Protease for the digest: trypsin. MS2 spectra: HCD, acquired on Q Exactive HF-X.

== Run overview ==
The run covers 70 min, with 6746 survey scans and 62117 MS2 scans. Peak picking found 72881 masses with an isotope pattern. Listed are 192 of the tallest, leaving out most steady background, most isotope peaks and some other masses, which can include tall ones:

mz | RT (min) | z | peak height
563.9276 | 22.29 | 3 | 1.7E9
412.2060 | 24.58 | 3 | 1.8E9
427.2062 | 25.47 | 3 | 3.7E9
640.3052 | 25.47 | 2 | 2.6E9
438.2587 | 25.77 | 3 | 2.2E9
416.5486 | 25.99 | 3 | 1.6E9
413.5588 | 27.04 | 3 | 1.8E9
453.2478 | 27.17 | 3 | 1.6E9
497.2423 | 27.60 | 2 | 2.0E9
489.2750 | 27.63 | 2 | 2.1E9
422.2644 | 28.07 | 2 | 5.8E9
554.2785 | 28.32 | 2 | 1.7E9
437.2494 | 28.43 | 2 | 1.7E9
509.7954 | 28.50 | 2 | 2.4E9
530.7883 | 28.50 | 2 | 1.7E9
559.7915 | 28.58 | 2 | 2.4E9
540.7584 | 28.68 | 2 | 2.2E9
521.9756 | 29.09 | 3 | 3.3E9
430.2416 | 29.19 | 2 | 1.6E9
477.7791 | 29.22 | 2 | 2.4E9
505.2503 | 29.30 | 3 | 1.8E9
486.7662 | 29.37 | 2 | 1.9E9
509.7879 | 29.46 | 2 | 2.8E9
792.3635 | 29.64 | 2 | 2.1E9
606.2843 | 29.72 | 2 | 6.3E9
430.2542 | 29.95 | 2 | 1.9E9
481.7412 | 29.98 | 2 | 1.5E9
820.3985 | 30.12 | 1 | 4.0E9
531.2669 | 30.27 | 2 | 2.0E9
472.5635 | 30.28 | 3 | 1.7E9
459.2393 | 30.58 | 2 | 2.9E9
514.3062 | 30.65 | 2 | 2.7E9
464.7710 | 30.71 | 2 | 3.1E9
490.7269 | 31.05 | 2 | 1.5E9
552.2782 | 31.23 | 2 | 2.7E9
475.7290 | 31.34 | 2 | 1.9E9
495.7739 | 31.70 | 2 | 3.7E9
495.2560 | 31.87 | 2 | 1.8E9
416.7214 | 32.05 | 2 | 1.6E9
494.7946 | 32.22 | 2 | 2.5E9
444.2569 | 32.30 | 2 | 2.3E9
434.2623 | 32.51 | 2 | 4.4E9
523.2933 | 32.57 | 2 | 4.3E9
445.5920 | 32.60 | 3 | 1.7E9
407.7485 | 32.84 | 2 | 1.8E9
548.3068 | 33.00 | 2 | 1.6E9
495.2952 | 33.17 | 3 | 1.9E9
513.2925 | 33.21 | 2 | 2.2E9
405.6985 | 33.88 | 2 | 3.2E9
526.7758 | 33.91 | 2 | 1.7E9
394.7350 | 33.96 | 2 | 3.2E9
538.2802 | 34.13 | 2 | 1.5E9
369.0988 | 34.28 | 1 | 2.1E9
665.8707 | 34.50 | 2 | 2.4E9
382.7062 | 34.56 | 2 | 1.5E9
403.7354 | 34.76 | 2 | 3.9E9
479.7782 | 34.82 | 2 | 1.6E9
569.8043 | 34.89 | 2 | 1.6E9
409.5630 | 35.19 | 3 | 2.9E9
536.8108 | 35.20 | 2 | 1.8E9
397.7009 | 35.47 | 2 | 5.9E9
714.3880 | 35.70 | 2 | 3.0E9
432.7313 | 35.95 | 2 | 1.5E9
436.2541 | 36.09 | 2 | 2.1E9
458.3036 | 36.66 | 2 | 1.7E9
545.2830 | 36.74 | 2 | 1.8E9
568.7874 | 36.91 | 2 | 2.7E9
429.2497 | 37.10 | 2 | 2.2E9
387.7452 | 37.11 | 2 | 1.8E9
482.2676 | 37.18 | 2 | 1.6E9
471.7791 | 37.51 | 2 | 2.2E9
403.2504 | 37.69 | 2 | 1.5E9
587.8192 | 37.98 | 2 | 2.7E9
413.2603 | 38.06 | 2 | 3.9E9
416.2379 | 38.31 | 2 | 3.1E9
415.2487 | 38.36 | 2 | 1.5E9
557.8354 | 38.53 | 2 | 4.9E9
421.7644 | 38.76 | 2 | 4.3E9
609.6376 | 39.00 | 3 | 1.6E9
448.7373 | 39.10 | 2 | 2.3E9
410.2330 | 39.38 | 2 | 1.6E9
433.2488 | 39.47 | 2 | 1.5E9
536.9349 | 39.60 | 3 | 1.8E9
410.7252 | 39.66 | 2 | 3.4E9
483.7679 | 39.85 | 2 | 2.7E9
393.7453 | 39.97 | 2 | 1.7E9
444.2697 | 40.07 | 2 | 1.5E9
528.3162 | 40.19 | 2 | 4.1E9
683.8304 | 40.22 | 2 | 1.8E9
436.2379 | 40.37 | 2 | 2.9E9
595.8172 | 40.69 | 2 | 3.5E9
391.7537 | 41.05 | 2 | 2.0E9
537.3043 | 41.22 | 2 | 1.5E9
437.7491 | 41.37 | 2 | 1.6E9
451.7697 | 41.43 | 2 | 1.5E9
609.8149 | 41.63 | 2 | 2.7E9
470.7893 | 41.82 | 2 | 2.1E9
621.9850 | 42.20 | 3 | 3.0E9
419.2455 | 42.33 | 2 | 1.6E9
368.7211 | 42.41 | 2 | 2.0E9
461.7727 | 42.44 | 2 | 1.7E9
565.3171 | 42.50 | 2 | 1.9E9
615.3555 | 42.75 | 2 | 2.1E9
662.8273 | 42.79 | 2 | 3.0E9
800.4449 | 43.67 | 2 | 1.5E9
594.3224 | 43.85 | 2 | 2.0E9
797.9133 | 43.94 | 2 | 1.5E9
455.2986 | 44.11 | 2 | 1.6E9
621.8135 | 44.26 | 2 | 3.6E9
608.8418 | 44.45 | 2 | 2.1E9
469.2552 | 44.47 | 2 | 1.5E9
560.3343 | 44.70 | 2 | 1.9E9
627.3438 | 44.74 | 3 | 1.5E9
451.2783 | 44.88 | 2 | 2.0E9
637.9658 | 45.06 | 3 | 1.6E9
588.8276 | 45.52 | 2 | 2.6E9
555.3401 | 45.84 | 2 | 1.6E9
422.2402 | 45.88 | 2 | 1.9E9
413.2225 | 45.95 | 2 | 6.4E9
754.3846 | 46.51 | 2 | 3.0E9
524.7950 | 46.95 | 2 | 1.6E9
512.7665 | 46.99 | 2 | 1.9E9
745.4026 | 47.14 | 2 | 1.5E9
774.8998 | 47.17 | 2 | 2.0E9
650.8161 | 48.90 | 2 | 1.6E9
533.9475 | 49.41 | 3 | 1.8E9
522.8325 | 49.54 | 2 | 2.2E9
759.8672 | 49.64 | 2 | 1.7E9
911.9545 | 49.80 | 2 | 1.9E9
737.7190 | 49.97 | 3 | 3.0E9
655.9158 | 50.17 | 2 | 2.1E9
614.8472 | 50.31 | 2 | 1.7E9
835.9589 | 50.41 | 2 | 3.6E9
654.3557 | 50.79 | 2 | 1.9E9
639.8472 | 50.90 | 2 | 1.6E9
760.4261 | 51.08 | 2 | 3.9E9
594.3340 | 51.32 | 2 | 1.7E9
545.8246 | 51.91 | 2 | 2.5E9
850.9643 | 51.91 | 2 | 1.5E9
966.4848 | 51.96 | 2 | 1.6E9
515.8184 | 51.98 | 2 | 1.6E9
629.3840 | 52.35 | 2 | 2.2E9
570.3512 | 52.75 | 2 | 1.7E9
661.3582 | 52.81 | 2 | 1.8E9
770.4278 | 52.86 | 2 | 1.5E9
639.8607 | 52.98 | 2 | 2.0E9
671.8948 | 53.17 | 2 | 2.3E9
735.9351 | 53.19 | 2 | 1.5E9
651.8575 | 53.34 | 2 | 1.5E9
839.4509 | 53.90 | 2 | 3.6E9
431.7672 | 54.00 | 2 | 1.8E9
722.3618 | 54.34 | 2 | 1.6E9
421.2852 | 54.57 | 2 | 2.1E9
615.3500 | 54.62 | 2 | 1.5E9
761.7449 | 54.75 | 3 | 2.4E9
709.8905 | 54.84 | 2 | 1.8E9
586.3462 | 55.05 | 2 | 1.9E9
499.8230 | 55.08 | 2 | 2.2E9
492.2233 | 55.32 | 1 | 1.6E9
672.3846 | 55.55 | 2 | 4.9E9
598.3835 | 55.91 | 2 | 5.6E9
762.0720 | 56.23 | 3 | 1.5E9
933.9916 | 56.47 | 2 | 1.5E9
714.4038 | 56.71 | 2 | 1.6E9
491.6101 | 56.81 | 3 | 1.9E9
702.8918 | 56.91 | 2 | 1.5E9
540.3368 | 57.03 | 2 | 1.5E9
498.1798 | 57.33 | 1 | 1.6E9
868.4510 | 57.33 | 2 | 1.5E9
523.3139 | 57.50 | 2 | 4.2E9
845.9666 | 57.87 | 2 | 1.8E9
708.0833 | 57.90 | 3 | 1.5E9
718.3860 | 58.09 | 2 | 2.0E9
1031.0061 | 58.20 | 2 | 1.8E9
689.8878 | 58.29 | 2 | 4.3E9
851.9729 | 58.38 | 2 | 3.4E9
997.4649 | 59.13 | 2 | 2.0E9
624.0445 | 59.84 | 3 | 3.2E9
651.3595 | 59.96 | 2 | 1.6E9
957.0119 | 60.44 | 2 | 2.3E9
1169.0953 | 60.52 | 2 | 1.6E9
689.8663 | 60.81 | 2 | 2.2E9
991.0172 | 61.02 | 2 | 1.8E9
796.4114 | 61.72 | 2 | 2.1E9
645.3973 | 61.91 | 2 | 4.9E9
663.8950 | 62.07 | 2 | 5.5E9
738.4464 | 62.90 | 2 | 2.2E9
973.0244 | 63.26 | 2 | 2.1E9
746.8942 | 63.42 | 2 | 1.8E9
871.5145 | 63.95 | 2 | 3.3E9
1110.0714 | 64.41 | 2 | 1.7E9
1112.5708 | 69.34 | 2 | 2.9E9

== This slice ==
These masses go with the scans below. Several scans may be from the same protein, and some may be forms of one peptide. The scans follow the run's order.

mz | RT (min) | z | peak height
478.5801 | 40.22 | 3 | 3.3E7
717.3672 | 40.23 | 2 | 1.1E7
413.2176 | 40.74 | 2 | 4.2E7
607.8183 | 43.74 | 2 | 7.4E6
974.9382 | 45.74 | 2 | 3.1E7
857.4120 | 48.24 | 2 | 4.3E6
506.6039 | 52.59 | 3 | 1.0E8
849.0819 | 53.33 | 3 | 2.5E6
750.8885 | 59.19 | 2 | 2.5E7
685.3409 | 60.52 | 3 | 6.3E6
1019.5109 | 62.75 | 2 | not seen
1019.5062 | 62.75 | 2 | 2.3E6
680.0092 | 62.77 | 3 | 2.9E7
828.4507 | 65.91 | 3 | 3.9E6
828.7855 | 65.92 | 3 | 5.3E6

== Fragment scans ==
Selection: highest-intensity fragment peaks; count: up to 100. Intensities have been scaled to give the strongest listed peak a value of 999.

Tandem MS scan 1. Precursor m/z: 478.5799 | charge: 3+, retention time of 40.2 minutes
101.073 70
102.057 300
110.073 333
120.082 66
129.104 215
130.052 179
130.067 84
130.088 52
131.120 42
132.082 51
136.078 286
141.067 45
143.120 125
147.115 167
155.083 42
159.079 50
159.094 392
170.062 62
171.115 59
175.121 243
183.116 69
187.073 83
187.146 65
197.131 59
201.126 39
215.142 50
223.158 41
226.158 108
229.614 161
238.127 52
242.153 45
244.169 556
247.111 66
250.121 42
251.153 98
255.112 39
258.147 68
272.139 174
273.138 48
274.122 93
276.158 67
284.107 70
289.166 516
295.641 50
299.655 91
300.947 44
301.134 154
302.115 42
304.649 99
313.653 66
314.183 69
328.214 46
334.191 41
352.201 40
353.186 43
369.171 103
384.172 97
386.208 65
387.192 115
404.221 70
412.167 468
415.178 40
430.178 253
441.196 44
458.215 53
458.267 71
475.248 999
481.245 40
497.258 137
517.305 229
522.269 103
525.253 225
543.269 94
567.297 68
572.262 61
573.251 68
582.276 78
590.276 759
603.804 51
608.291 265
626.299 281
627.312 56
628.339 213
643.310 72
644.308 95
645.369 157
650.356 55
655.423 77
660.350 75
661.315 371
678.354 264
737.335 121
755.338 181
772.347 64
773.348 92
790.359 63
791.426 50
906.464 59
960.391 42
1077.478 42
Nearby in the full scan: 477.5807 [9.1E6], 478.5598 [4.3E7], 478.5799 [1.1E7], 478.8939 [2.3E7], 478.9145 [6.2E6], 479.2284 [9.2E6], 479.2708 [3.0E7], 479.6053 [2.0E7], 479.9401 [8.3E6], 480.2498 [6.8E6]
Peak labels: y1 147.115 | y2 244.169 | y5^2 251.153 | y8 906.464 | y9^2 522.269 | y10^2 603.804 | b11^2 644.308 | y1-18 129.104 | y1-17 130.088 | y2-18 226.158 | y5-18^2 242.153 | b7-18^2 458.215 | imm. E 102.057 | imm. H 110.073 | imm. F 120.082 | imm. Y 136.078
Possible peptides:
* LNYHFEESAVPK (90%)
Another precursor seems to contribute: EYHLTEADWNR [z=3] - y1 175.121 | y2 289.166 | b3 430.178 | y3 475.248 | y4 590.276 | y5 661.315 | y6 790.359

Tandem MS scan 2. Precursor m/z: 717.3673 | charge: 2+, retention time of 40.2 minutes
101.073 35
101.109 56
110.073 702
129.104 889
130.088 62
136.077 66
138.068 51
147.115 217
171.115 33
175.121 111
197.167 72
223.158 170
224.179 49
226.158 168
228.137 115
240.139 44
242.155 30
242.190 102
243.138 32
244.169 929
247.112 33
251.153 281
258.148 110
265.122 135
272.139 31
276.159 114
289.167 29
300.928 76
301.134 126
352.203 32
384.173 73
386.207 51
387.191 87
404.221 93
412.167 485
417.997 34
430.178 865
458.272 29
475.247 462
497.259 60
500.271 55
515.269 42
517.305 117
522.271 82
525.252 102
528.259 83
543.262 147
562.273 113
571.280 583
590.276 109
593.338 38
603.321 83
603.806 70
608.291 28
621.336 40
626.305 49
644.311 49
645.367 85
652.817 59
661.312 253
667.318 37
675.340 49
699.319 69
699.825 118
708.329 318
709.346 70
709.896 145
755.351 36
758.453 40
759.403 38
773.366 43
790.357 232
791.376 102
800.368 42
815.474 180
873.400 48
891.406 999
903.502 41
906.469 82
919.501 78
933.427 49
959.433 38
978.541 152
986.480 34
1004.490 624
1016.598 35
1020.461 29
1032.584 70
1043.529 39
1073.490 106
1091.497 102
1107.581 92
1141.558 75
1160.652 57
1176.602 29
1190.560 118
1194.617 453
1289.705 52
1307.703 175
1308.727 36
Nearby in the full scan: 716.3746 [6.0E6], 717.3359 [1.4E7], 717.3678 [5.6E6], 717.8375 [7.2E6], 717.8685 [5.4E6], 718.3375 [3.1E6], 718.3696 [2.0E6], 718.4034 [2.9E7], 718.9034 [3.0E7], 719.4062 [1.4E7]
The same neutral mass as scan 1, at another charge and at about the same time. Recurring here: scan 1's b11^2, y1, y2, y8, y9^2 and y10^2.
Peak labels: y1 147.115 | y2 244.169 | y7 759.403 | y8 906.469 | y9 1043.529 | y9^2 522.271 | y10^2 603.806 | b2 228.137 | b4 528.259 | b5 675.340 | b7 933.427 | b8 1020.461 | b9 1091.497 | b10 1190.560 | b11^2 644.311 | y1-18 129.104 | y1-17 130.088 | y2-18 226.158 | b9-18 1073.490 | a4 500.271 | imm. K 101.109 | imm. H 110.073 | imm. Y 136.077
Possible peptides:
* LNYHFEESAVPK (99%)
Another precursor seems to contribute: EYHLTEADWNR [z=2] - y1 175.121 | y2 289.167 | b3 430.178 | y3 475.247 | b4 543.262 | y4 590.276 | y5 661.312 | y6 790.357 | y7 891.406 | y8 1004.490 | y9 1141.558

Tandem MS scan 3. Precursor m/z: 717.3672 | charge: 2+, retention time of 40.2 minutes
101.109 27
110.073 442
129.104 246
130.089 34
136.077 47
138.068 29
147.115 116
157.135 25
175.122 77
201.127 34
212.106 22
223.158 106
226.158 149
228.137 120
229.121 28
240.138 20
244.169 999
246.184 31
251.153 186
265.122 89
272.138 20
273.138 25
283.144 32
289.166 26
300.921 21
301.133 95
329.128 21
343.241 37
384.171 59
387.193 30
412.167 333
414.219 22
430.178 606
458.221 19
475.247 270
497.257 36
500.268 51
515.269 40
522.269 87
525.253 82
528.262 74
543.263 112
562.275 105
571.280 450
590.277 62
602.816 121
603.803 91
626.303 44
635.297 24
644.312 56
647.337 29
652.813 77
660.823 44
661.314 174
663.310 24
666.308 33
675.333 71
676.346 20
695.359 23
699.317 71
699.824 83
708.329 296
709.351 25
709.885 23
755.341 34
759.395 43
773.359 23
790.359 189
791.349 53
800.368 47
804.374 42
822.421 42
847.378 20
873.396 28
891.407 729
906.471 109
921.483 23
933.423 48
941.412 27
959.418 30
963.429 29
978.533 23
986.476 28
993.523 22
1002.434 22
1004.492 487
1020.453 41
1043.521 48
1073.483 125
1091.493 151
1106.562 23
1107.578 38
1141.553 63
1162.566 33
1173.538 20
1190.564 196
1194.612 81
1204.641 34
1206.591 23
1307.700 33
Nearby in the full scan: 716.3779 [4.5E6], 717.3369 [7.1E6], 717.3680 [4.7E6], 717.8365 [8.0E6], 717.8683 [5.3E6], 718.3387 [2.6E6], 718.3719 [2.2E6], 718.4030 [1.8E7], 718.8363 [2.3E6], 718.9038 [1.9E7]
Same precursor as scan 2 and at about the same time. Recurring here: scan 2's b11^2, y1, y2, y7, y8, y9, y9^2 and y10^2.
Peak labels: y1 147.115 | y2 244.169 | y3 343.241 | y7 759.395 | y8 906.471 | y9 1043.521 | y9^2 522.269 | y10 1206.591 | y10^2 603.803 | y11^2 660.823 | b2 228.137 | b4 528.262 | b5 675.333 | b6 804.374 | b7 933.423 | b8 1020.453 | b9 1091.493 | b10 1190.564 | b11^2 644.312 | y1-18 129.104 | y1-17 130.089 | y2-18 226.158 | b8-18 1002.434 | b9-18 1073.483 | b10-17 1173.538 | a4 500.268 | a5 647.337 | a10 1162.566 | int ESAV 387.193 | imm. K 101.109 | imm. H 110.073 | imm. Y 136.077
Possible peptides:
* LNYHFEESAVPK (99%)
Another precursor seems to contribute: EYHLTEADWNR [z=2] - y1 175.122 | y2 289.166 | b3 430.178 | y3 475.247 | b4 543.263 | y4 590.277 | y5 661.314 | b6 773.359 | y6 790.359 | y7 891.407 | b8 959.418 | y8 1004.492 | y9 1141.553

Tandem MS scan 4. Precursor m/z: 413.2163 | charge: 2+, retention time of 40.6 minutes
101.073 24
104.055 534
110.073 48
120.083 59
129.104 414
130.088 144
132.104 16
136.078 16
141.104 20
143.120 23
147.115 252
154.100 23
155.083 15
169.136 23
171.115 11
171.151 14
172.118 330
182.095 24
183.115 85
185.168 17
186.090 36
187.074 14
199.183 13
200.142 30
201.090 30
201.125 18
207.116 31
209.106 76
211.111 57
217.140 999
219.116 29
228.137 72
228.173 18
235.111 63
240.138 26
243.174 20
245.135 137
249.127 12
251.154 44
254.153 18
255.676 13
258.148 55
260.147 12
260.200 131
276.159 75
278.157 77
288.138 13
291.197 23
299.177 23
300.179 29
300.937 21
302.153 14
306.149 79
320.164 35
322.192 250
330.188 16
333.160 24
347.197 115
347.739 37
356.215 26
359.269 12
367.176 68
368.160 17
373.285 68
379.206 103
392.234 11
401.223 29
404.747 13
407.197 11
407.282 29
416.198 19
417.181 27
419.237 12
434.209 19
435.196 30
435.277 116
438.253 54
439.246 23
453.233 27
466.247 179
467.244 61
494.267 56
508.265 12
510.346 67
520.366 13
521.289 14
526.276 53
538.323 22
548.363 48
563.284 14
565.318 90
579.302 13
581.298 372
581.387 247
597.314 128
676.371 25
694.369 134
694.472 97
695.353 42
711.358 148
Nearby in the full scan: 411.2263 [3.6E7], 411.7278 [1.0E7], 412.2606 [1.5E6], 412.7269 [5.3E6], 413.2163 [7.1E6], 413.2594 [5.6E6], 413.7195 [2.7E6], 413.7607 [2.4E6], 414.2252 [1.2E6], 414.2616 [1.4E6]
Peak labels: y1 147.115 | y2 276.159 | y3 347.197 | y4 494.267 | y5 581.298 | b2 245.135 | y1-18 129.104 | y1-17 130.088 | y2-18 258.148 | y5-18 563.284 | y6-18 676.371 | a2 217.140 | int LS-18 183.115 | int AE 201.090 | int LS 201.125 | int SF-28 207.116 | int FA 219.116 | int SF 235.111 | int SFA-18 288.138 | int SFA 306.149 | int LSFA 419.237 | int SFAE 435.196 | imm. M 104.055 | imm. F 120.083
Possible peptides:
* MLSFAEK (99%)
Another precursor seems to contribute: MLAHLLK [z=2] - y2 260.200 | y3 373.285 | b4 453.233 | y4 510.346 | y5 581.387 | y6 694.472

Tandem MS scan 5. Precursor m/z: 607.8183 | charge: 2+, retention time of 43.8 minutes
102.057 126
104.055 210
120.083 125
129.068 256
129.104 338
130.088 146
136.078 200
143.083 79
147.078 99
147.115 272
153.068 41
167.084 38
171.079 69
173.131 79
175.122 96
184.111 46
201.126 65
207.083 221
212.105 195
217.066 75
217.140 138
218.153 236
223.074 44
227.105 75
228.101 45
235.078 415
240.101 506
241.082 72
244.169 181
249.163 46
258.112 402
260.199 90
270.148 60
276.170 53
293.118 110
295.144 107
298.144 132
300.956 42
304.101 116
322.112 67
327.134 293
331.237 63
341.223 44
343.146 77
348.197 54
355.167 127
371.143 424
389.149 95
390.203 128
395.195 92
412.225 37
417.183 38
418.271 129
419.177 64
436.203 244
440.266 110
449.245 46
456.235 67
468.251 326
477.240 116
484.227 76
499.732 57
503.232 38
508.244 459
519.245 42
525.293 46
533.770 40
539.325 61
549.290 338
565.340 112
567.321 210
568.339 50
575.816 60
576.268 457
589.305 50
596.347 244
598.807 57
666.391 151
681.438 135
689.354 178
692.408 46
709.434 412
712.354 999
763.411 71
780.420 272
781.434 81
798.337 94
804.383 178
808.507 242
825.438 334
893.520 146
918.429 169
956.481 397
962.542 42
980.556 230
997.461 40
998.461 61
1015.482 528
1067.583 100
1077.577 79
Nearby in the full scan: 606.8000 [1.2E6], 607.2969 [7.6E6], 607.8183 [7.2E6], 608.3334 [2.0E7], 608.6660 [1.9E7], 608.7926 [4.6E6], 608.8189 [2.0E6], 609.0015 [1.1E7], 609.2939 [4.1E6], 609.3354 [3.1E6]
Peak labels: y1 147.115 | y2 260.199 | y3 331.237 | y4 418.271 | y5 565.340 | y6 666.391 | y8 893.520 | y9 980.556 | y10 1067.583 | b2 235.078 | b3 322.112 | y1-18 129.104 | y1-17 130.088 | y7-17 763.411 | y9-18 962.542 | y10-18^2 525.293 | b2-64 171.079 | b2-18 217.066 | b3-64 258.112 | b3-18 304.101 | b4-18 417.183 | a2 207.083 | p-64^2 575.816 | p-18^2 598.807 | imm. M 104.055 | imm. F 120.083
Possible peptides:
* M[+15.9949]SSLNTFSAIK (99%)
Another precursor seems to contribute: KIPEAGIVPNDLGEGDAK [z=3] - y2 218.153 | y4 390.203 | y5 519.245 | b5 539.325 | y6 576.268 | b6 596.347 | y7 689.354 | b7 709.434 | y8 804.383 | b8 808.507 | y9 918.429 | y10 1015.482

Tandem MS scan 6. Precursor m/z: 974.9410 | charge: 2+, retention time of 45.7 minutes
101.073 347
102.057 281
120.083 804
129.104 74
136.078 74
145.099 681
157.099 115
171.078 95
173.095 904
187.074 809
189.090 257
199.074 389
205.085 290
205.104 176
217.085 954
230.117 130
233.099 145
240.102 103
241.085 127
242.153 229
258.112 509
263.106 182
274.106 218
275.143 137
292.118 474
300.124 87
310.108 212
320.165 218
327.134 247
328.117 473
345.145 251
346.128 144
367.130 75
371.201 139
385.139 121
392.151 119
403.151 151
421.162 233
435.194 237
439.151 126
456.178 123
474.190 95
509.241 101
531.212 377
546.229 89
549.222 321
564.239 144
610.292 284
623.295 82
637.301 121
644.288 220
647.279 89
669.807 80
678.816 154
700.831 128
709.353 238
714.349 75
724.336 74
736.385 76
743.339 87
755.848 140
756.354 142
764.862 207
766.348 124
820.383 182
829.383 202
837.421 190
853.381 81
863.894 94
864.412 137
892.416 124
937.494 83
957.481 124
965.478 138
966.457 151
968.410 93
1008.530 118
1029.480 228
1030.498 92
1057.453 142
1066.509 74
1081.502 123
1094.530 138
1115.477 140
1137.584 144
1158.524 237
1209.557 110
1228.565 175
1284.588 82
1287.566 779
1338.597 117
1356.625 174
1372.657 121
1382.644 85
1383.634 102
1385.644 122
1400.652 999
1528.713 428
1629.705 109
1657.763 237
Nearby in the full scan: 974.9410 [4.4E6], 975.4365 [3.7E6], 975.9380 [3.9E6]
Peak labels: y2 205.085 | y3 292.118 | y4 421.162 | y5 549.222 | y9 1057.453 | y11 1284.588 | y12 1385.644 | y14 1629.705 | b2 173.095 | b3 320.165 | b4 435.194 | b5 564.239 | b8 892.416 | b9 1029.480 | b10 1158.524 | b11 1287.566 | b11^2 644.288 | b12 1400.652 | b12^2 700.831 | b13 1528.713 | b13^2 764.862 | b14 1657.763 | b14^2 829.383 | y2-18 187.074 | y3-18 274.106 | y4-18 403.151 | y5-18 531.212 | b5-18 546.229 | b6-18 647.279 | b12-18 1382.644 | b12-17 1383.634 | b13-18^2 755.848 | b13-17^2 756.354 | b14-18^2 820.383 | b15-18^2 863.894 | a2 145.099 | a12 1372.657 | int ES-28 189.090 | int ES-18 199.074 | int ES 217.085 | int QE-28 230.117 | int QE-18 240.102 | int IQ 242.153 | int QE 258.112 | int FD 263.106 | int ETN-18 327.134 | int DET-18 328.117 | int ETN 345.145 | int DET 346.128 | int FDE 392.151 | int QESE 474.190 | int LHEE 509.241 | imm. Q 101.073 | imm. E 102.057 | imm. F 120.083
Possible peptides:
* TAFDETNLHEEIQESEG (99%)

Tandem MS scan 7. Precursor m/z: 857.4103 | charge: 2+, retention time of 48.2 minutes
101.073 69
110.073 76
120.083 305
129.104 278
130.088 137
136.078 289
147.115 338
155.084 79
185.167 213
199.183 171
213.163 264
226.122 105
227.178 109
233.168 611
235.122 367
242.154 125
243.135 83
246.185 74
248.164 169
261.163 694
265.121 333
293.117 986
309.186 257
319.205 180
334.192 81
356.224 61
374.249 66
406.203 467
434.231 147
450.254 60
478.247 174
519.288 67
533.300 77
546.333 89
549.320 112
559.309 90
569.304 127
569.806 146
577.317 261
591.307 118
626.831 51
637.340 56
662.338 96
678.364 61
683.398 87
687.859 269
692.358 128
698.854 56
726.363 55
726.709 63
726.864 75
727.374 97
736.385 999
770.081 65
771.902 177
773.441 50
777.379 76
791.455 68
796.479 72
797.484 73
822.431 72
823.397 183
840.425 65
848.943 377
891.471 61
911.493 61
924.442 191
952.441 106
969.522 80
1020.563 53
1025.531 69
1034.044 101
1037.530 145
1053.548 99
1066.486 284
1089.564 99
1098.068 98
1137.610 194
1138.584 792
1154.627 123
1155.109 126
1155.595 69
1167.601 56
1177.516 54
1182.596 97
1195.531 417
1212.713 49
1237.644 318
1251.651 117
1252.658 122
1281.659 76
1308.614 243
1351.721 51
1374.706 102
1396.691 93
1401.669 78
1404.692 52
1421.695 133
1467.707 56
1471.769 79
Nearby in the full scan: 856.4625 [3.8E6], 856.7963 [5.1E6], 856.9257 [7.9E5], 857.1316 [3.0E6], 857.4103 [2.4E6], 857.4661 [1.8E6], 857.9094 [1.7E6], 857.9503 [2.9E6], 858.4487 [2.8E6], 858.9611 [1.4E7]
Peak labels: y1 147.115 | y2 246.185 | y5 591.307 | y6 692.358 | y7 823.397 | y8 952.441 | y9 1066.486 | y10 1195.531 | y11 1308.614 | y12 1421.695 | b2 293.117 | b3 406.203 | b4 519.288 | y1-18 129.104 | y1-17 130.088 | y10-18 1177.516 | a2 265.121 | int ELL 356.224 | imm. Y 136.078
Possible peptides:
* YELLENEMTSEEVK (99%)
Another precursor seems to contribute: ATAPHVTLFDEVDATK [z=2] - y2 248.164 | y4 434.231 | b5 478.247 | y5 533.300 | b6 577.317 | b7 678.364 | b8 791.455 | y8 924.442 | y9 1037.530 | b10 1053.548 | y10 1138.584 | b11 1182.596 | y11 1237.644 | b12 1281.659 | y12 1374.706 | b13 1396.691 | y13 1471.769

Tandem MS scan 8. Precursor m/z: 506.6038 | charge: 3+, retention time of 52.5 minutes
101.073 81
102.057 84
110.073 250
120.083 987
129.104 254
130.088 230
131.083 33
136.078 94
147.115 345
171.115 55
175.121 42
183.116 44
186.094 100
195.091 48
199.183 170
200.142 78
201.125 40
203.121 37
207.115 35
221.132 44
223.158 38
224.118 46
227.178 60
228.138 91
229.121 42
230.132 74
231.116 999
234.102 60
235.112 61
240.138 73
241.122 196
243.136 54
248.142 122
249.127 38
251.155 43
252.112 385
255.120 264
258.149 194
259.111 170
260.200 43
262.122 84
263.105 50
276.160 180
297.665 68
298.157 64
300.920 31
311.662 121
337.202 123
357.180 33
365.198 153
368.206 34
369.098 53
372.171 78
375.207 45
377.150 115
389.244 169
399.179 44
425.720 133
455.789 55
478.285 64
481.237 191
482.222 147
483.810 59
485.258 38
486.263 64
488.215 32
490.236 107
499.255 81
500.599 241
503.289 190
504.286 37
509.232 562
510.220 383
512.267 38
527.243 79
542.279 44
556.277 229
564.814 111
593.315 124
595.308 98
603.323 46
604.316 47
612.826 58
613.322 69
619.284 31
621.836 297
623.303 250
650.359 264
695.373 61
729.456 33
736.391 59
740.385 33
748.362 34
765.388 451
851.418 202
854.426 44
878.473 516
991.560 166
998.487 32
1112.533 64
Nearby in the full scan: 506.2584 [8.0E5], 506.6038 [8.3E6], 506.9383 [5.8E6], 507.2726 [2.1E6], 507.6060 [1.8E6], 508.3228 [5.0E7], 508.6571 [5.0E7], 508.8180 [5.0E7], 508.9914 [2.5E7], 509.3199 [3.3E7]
Peak labels: y1 147.115 | y2 276.160 | y3 389.244 | y4 503.289 | y5 650.359 | y6 765.388 | y7 878.473 | y8 991.560 | y9^2 564.814 | y11^2 621.836 | y12^2 695.373 | b5 527.243 | y1-18 129.104 | y1-17 130.088 | y2-18 258.149 | y4-17 486.263 | y6-17 748.362 | y11-18^2 612.826 | y11-17^2 613.322 | b2-17 259.111 | b4-18 372.171 | b5-18 509.232 | b5-17 510.220 | b5-18^2 255.120 | b6-17 623.303 | b6-18^2 311.662 | b7-17 736.391 | b7-18^2 368.206 | b8-17 851.418 | b8-18^2 425.720 | b9-17 998.487 | b9-18^2 499.255 | b10-17 1112.533 | b10-18^2 556.277 | a1 101.073 | a2 248.142 | p-18^3 500.599 | int GH 195.091 | int IL-28 199.183 | int NL-28 200.142 | int LD-28 201.125 | int HI-28 223.158 | int IL 227.178 | int NL 228.138 | int LD 229.121 | int DF-28 235.112 | int LE 243.136 | int HI 251.155 | int GGH 252.112 | int FN 262.122 | int DF 263.105 | int NLE 357.180 | int GGHI 365.198 | int FNL 375.207 | int DFN 377.150 | int FGGH 399.179 | int LDFN 490.236 | imm. E 102.057 | imm. H 110.073 | imm. F 120.083
Possible peptides:
* QFGGHILDFNLEK (99%)

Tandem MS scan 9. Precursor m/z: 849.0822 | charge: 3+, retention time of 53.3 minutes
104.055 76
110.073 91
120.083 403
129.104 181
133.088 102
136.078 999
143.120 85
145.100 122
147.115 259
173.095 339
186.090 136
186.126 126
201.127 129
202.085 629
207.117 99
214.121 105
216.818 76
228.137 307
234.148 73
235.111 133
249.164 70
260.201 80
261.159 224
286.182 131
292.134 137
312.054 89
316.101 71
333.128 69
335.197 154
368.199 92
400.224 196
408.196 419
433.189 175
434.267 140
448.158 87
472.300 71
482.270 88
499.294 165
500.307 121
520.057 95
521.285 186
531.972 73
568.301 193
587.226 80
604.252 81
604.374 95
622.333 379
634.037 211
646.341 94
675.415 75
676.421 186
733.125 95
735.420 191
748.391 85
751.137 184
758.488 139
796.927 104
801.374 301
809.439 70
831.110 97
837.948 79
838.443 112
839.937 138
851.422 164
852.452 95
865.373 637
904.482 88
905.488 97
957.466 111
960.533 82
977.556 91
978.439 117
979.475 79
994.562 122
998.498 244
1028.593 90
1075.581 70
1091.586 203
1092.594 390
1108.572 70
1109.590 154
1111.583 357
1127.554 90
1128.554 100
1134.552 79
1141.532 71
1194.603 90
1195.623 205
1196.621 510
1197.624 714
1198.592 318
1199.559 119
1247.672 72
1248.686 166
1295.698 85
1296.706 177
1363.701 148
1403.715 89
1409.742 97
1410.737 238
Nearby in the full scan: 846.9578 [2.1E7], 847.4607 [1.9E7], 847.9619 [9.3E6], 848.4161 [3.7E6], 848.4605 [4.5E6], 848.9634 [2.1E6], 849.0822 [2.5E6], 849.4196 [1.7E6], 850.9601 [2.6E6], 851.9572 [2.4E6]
Peak labels: y1 147.115 | y7 865.373 | y7^2 433.189 | y9 1141.532 | y21^2 1198.592 | b8 851.422 | b9 998.498 | b10 1111.583 | b15^2 839.937 | y1-18 129.104 | y7-64 801.374 | y10-64 1134.552 | int YAG 292.134 | imm. M 104.055 | imm. H 110.073 | imm. F 120.083 | imm. Y 136.078
Possible peptides:
* FLHPNGNAFIYAGYLPEEDTM[+15.9949]K as its M+2 isotope (70%)

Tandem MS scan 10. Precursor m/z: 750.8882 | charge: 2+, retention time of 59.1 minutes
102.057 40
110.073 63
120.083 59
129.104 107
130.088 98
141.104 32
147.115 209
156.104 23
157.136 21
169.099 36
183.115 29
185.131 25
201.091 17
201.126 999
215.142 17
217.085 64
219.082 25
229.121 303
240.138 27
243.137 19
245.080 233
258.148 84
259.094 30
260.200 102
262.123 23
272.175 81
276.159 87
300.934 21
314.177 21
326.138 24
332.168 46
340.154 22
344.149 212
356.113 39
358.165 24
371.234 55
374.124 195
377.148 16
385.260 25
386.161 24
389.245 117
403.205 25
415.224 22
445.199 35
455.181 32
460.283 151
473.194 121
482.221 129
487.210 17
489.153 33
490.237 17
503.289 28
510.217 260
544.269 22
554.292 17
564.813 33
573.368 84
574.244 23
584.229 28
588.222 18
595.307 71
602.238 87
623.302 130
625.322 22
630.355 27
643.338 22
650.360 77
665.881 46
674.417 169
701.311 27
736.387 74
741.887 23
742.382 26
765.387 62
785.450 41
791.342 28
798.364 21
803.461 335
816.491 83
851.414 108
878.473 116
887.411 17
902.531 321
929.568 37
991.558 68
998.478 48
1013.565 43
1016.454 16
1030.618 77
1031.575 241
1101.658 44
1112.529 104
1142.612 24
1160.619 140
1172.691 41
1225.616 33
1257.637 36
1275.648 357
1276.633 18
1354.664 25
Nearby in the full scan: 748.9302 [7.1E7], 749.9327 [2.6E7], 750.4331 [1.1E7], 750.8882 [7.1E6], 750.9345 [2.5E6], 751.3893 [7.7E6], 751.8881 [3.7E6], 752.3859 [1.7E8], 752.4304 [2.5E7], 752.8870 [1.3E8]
Compared with scan 8, the neutral mass is about 17.03 Da lighter. Shared peaks include scan 8's y2, y3, y4, y5, y6, y7, y8 and y9^2. Moved by the same mass: that scan's b5 to 510.217.
Peak labels: y1 147.115 | y2 276.159 | y3 389.245 | y4 503.289 | y5 650.360 | y6 765.387 | y7 878.473 | y8 991.558 | y9^2 564.813 | b5 510.217 | b6 623.302 | b7 736.387 | b8 851.414 | b9 998.478 | b10 1112.529 | b11 1225.616 | b12 1354.664 | y1-18 129.104 | y1-17 130.088 | y2-18 258.148 | y3-18 371.234 | a5 482.221 | a6 595.307 | p-18^2 741.887 | int FGG 262.123 | int DFN 377.148 | int LDFN 490.237 | imm. E 102.057 | imm. H 110.073 | imm. F 120.083
Possible peptides:
* [-17.0265]-QFGGHILDFNLEK (99%)

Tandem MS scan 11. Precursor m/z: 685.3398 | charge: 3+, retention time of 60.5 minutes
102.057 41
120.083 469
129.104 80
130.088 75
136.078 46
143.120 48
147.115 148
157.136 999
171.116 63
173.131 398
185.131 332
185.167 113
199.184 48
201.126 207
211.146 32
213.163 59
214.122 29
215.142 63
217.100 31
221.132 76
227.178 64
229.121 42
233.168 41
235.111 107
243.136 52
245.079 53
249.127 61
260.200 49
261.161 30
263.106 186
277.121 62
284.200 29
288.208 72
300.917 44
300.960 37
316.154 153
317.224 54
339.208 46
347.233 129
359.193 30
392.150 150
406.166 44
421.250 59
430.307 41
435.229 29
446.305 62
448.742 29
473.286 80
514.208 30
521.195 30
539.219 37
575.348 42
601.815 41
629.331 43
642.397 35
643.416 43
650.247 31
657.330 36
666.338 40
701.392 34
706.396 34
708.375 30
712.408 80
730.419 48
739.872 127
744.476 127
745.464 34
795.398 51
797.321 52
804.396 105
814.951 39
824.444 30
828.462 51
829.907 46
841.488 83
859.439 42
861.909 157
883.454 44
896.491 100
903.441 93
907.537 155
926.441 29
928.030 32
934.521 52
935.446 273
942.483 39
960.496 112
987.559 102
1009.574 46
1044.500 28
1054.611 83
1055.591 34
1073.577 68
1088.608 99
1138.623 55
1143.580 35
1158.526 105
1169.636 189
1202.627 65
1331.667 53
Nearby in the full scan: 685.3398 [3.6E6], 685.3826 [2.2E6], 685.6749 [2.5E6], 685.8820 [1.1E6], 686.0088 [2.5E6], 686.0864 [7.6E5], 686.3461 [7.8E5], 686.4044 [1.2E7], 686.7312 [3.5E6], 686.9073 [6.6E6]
Peak labels: y1 147.115 | y2 260.200 | y3 347.233 | y4 446.305 | y5 575.348 | y6 712.408 | y7 859.439 | y8 960.496 | y9 1073.577 | y10 1202.627 | y10^2 601.815 | y11 1331.667 | y11^2 666.338 | y12^2 739.872 | y13^2 804.396 | y14^2 861.909 | y15^2 935.446 | b2 185.131 | y1-18 129.104 | y1-17 130.088 | y4-17^2 215.142 | y8-64 896.491 | y8-18 942.483 | y9-64 1009.574 | y10-64 1138.623 | y11-18^2 657.330 | y14-64^2 829.907 | y15-64^2 903.441 | y15-18^2 926.441 | a2 157.136 | int EV 229.121 | int IF-28 233.168 | int FD-28 235.111 | int EL 243.136 | int DE 245.079 | int EF-28 249.127 | int IF 261.161 | int FD 263.106 | int EF 277.121 | int FDE 392.150 | int EFE 406.166 | int DEFE 521.195 | int FDEF 539.219 | imm. E 102.057 | imm. F 120.083
Possible peptides:
* AIFDEFEELTM[+15.9949]HEVSLK (99%)
Another precursor seems to contribute: SLDFYTNVLGLK [z=2] - b2 201.126 | b3 316.154 | y3 317.224 | y4 430.307 | y7 744.476 | y8 907.537 | y9 1054.611 | y10 1169.636

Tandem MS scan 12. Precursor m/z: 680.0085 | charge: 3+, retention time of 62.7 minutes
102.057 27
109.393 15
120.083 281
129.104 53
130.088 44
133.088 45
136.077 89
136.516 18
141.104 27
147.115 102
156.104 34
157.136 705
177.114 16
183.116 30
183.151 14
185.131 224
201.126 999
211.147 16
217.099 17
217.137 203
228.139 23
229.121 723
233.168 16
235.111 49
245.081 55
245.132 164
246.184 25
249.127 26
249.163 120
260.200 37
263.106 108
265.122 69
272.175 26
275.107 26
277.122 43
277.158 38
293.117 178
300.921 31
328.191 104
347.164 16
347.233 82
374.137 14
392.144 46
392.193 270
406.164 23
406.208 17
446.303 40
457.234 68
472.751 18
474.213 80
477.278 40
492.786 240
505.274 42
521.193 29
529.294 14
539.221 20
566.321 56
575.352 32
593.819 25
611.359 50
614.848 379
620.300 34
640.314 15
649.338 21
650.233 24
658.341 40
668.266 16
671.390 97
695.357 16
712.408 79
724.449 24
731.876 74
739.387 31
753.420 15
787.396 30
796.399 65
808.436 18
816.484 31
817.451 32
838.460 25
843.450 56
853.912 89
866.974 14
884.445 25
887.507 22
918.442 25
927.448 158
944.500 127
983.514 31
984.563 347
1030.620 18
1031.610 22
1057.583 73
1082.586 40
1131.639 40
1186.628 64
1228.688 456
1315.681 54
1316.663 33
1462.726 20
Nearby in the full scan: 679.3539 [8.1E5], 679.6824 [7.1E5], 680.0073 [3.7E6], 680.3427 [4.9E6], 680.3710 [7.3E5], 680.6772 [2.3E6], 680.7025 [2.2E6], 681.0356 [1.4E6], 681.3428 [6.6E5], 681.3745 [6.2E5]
Relative to scan 11, this peptide measures about 15.99 Da lighter. Shared peaks include scan 11's b2, y1, y2, y3, y4, y5 and y6. Shifted by that mass, divided by the ion's charge: that scan's y7 to 843.450, y8 to 944.500, y9 to 1057.583, y10 to 1186.628, y10^2 to 593.819.
Peak labels: y1 147.115 | y2 260.200 | y3 347.233 | y4 446.303 | y5 575.352 | y6 712.408 | y7 843.450 | y8 944.500 | y8^2 472.751 | y9 1057.583 | y9^2 529.294 | y10 1186.628 | y10^2 593.819 | y11 1315.681 | y11^2 658.341 | y12^2 731.876 | y13^2 796.399 | y14^2 853.912 | y15^2 927.448 | b2 185.131 | y1-18 129.104 | y1-17 130.088 | y11-18^2 649.338 | y13-18^2 787.396 | y15-18^2 918.442 | a2 157.136 | int EFE 406.164 | int DEFE 521.193 | int FDEF 539.221 | imm. E 102.057 | imm. F 120.083
Possible peptides:
* AIFDEFEELTMHEVSLK (99%)

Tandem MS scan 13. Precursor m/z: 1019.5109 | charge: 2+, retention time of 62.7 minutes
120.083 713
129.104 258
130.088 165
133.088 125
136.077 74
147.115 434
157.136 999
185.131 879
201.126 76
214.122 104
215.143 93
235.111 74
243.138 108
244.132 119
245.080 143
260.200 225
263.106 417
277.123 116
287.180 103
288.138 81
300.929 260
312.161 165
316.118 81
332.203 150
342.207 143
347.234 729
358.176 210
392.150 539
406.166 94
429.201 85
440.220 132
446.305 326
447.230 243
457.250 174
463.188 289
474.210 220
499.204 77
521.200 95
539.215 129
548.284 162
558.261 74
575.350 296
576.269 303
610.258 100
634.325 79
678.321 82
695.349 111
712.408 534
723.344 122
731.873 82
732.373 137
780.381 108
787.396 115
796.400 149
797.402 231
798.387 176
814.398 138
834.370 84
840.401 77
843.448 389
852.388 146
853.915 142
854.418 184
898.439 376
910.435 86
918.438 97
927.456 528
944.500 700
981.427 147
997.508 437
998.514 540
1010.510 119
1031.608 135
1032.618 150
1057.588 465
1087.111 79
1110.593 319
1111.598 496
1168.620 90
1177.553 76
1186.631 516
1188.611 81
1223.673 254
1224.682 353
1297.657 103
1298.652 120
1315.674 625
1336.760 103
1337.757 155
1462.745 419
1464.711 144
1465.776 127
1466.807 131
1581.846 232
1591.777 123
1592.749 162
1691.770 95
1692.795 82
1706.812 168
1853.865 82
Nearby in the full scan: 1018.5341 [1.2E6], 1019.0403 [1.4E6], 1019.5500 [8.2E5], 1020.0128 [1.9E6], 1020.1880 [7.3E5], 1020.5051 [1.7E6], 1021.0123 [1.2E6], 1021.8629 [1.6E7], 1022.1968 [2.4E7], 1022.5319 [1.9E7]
The same neutral mass as scan 12, at another charge and at about the same time. The peaks in common include that scan's y8, y9, y10, y11, y12^2, y13^2, y14^2 and y15^2.
Peak labels: y1 147.115 | y2 260.200 | y3 347.234 | y4 446.305 | y5 575.350 | y6 712.408 | y7 843.448 | y8 944.500 | y9 1057.588 | y10 1186.631 | y11 1315.674 | y12 1462.745 | y12^2 731.873 | y13 1591.777 | y13^2 796.400 | y14 1706.812 | y14^2 853.915 | y15 1853.865 | y15^2 927.456 | b2 185.131 | b3 332.203 | b4 447.230 | b5 576.269 | b6 723.344 | b7 852.388 | b8 981.427 | b14 1691.770 | y1-18 129.104 | y1-17 130.088 | y10-18 1168.620 | y11-18 1297.657 | y11-17 1298.652 | y13-18^2 787.396 | y15-18^2 918.438 | b5-18 558.261 | b7-18 834.370 | b10-18 1177.553 | a2 157.136 | a6 695.349 | p-18^2 1010.510 | int SL 201.126 | int LT 215.143 | int FD-28 235.111 | int EL 243.138 | int DE 245.080 | int FD 263.106 | int EF 277.123 | int FDE 392.150 | int EFE 406.166 | int TMHE 499.204 | imm. F 120.083 | y12^2 13C 732.373 | y14^2 13C 854.418
Possible peptides:
* AIFDEFEELTMHEVSLK (99%)

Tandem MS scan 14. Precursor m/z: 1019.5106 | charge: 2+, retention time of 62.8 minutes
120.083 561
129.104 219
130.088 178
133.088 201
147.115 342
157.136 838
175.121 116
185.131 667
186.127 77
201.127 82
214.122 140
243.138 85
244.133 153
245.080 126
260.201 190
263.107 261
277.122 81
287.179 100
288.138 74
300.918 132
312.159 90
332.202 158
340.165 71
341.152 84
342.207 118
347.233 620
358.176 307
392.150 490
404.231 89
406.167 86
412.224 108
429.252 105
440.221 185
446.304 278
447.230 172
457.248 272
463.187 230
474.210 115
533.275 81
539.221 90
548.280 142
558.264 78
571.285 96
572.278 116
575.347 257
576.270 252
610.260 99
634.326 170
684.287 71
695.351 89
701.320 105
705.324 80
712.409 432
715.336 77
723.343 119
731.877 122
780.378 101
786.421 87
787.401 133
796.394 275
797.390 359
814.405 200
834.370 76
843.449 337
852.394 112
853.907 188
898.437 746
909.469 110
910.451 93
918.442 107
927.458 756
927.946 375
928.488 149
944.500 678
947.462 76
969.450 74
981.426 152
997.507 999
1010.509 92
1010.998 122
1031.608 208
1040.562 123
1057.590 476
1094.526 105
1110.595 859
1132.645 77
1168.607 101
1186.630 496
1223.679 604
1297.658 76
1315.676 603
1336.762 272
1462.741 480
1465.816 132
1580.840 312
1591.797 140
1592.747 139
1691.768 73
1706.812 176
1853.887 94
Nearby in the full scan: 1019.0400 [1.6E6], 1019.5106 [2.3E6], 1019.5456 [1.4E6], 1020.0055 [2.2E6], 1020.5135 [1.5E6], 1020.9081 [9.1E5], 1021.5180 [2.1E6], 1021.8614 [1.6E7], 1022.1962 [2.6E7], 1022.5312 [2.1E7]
Same precursor as scan 13 and at about the same time. Recurring here: that scan's y12, y12^2, y13, y13^2, y14, y14^2, y15 and y15^2.
Peak labels: y1 147.115 | y2 260.201 | y3 347.233 | y4 446.304 | y5 575.347 | y6 712.409 | y7 843.449 | y8 944.500 | y9 1057.590 | y10 1186.630 | y11 1315.676 | y12 1462.741 | y12^2 731.877 | y13 1591.797 | y13^2 796.394 | y14 1706.812 | y14^2 853.907 | y15 1853.887 | y15^2 927.458 | b2 185.131 | b3 332.202 | b4 447.230 | b5 576.270 | b6 723.343 | b7 852.394 | b8 981.426 | b9 1094.526 | b14 1691.768 | y1-18 129.104 | y1-17 130.088 | y9-17 1040.562 | y10-18 1168.607 | y11-18 1297.658 | y13-18^2 787.401 | y15-18^2 918.442 | b5-18 558.264 | b6-18 705.324 | b7-18 834.370 | a2 157.136 | a5 548.280 | a6 695.351 | p-18^2 1010.509 | p-17^2 1010.998 | int SL 201.127 | int EL 243.138 | int DE 245.080 | int FD 263.107 | int EF 277.122 | int FDE 392.150 | int EFE 406.167 | int FDEF 539.221 | imm. F 120.083
Possible peptides:
* AIFDEFEELTMHEVSLK (99%)

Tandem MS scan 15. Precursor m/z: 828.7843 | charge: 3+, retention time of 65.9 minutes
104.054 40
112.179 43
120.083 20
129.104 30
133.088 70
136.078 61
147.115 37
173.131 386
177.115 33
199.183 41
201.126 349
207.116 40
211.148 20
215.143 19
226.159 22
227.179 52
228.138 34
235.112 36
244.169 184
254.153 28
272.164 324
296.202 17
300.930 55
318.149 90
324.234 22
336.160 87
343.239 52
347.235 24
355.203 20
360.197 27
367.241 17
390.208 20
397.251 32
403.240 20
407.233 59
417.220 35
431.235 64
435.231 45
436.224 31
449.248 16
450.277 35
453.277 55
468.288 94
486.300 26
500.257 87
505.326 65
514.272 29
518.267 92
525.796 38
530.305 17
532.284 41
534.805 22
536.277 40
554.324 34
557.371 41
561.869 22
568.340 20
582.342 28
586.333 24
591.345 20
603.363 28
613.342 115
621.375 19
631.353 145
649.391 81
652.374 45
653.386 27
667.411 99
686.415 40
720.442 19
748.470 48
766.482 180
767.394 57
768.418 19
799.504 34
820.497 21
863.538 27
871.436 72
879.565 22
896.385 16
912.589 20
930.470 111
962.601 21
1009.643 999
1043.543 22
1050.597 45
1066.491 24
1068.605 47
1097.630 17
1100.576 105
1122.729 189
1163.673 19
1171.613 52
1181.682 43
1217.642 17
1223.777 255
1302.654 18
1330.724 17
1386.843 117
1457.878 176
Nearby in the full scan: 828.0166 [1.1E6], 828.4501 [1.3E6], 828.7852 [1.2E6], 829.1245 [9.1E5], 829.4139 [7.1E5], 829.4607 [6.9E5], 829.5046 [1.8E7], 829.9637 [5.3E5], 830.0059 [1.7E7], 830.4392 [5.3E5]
Peak labels: y1 147.115 | y3 347.235 | y6 652.374 | y7 767.394 | y8 930.470 | y9 1043.543 | y10 1100.576 | y11 1171.613 | y12 1302.654 | b2 227.179 | b10 1068.605 | b10^2 534.805 | b11 1181.682 | b11^2 591.345 | y1-18 129.104 | b10-18 1050.597 | b10-18^2 525.796 | b11-18 1163.673 | b11-18^2 582.342 | a2 199.183 | imm. M 104.054 | imm. F 120.083 | imm. Y 136.078
Possible peptides:
* ILFQHGTLGTLMAGLYDGTFSIK as its M+1 isotope (90%)

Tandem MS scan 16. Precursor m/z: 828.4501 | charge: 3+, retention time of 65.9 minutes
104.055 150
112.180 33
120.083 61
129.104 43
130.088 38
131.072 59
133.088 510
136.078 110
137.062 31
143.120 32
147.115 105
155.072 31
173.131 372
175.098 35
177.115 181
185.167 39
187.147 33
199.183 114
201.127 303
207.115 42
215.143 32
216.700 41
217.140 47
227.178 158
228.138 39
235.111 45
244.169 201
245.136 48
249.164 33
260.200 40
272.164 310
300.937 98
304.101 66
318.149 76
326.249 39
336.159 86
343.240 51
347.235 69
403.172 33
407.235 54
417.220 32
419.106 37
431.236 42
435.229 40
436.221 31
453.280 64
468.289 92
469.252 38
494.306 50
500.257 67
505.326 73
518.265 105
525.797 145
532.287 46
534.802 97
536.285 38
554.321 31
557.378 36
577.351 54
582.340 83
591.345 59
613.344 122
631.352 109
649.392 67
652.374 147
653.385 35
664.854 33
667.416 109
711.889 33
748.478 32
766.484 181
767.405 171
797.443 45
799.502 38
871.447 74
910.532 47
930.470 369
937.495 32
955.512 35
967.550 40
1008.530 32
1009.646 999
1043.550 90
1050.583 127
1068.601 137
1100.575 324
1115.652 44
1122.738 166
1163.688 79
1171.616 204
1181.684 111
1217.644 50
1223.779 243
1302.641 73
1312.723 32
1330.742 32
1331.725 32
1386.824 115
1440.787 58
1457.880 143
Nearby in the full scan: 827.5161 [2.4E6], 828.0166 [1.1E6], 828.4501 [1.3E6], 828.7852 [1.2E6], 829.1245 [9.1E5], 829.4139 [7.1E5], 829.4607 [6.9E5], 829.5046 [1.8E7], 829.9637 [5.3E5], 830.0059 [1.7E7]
Peak labels: y1 147.115 | y2 260.200 | y3 347.235 | y4 494.306 | y6 652.374 | y7 767.405 | y8 930.470 | y9 1043.550 | y10 1100.575 | y11 1171.616 | b2 227.178 | b7 797.443 | b8 910.532 | b9 967.550 | b10 1068.601 | b10^2 534.802 | b11 1181.684 | b11^2 591.345 | b12 1312.723 | b14 1440.787 | y1-18 129.104 | y1-17 130.088 | b10-18 1050.583 | b10-18^2 525.797 | b11-18^2 582.340 | b14-18^2 711.889 | a2 199.183 | int GTL 272.164 | int TFS-18 318.149 | int TFS 336.159 | int TLMA 417.220 | imm. M 104.055 | imm. F 120.083 | imm. Y 136.078
Possible peptides:
* ILFQHGTLGTLMAGLYDGTFSIK (99%)

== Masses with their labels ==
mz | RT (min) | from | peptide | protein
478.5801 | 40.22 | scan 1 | LNYHFEESAVPK | Uncharacterized protein (A0A2R8A3B3)
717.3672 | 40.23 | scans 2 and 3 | LNYHFEESAVPK | Uncharacterized protein (A0A2R8A3B3)
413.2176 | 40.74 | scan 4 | MLSFAEK | Uncharacterized protein (A0A2R8A3B3)
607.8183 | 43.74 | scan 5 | M[+15.9949]SSLNTFSAIK | budA
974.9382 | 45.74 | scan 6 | TAFDETNLHEEIQESEG | budA
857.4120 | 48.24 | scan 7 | YELLENEMTSEEVK | budA
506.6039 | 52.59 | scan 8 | QFGGHILDFNLEK | budA
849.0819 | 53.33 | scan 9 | FLHPNGNAFIYAGYLPEEDTM[+15.9949]K as its M+2 isotope (uncertain) | Uncharacterized protein (A0A2R8A3B3), if the peptide is right
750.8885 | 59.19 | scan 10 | [-17.0265]-QFGGHILDFNLEK | budA
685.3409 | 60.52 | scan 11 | AIFDEFEELTM[+15.9949]HEVSLK | Uncharacterized protein (A0A2R8A3B3)
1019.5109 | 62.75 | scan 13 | AIFDEFEELTMHEVSLK | Uncharacterized protein (A0A2R8A3B3)
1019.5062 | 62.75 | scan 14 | AIFDEFEELTMHEVSLK | Uncharacterized protein (A0A2R8A3B3)
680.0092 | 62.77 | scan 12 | AIFDEFEELTMHEVSLK | Uncharacterized protein (A0A2R8A3B3)
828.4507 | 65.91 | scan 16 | ILFQHGTLGTLMAGLYDGTFSIK | budA
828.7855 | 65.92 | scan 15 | ILFQHGTLGTLMAGLYDGTFSIK as its M+1 isotope | budA

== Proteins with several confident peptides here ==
- Scans 1, 2, 3, 4, 11, 12, 13 and 14: 3 peptides of Uncharacterized protein (CKN69_07385, A0A2R8A3B3). These scans cover residues 1-7, 9-25 and 27-38 of its 152 residues. Scan 9 may belong here too.
- Scans 5, 6, 7, 8, 10, 15 and 16: 5 peptides of Alpha-acetolactate decarboxylase (budA, A0A7Z8CWG5). These scans cover residues 6-28, 86-99, 106-116, 185-197 and 222-238 of its 238 residues.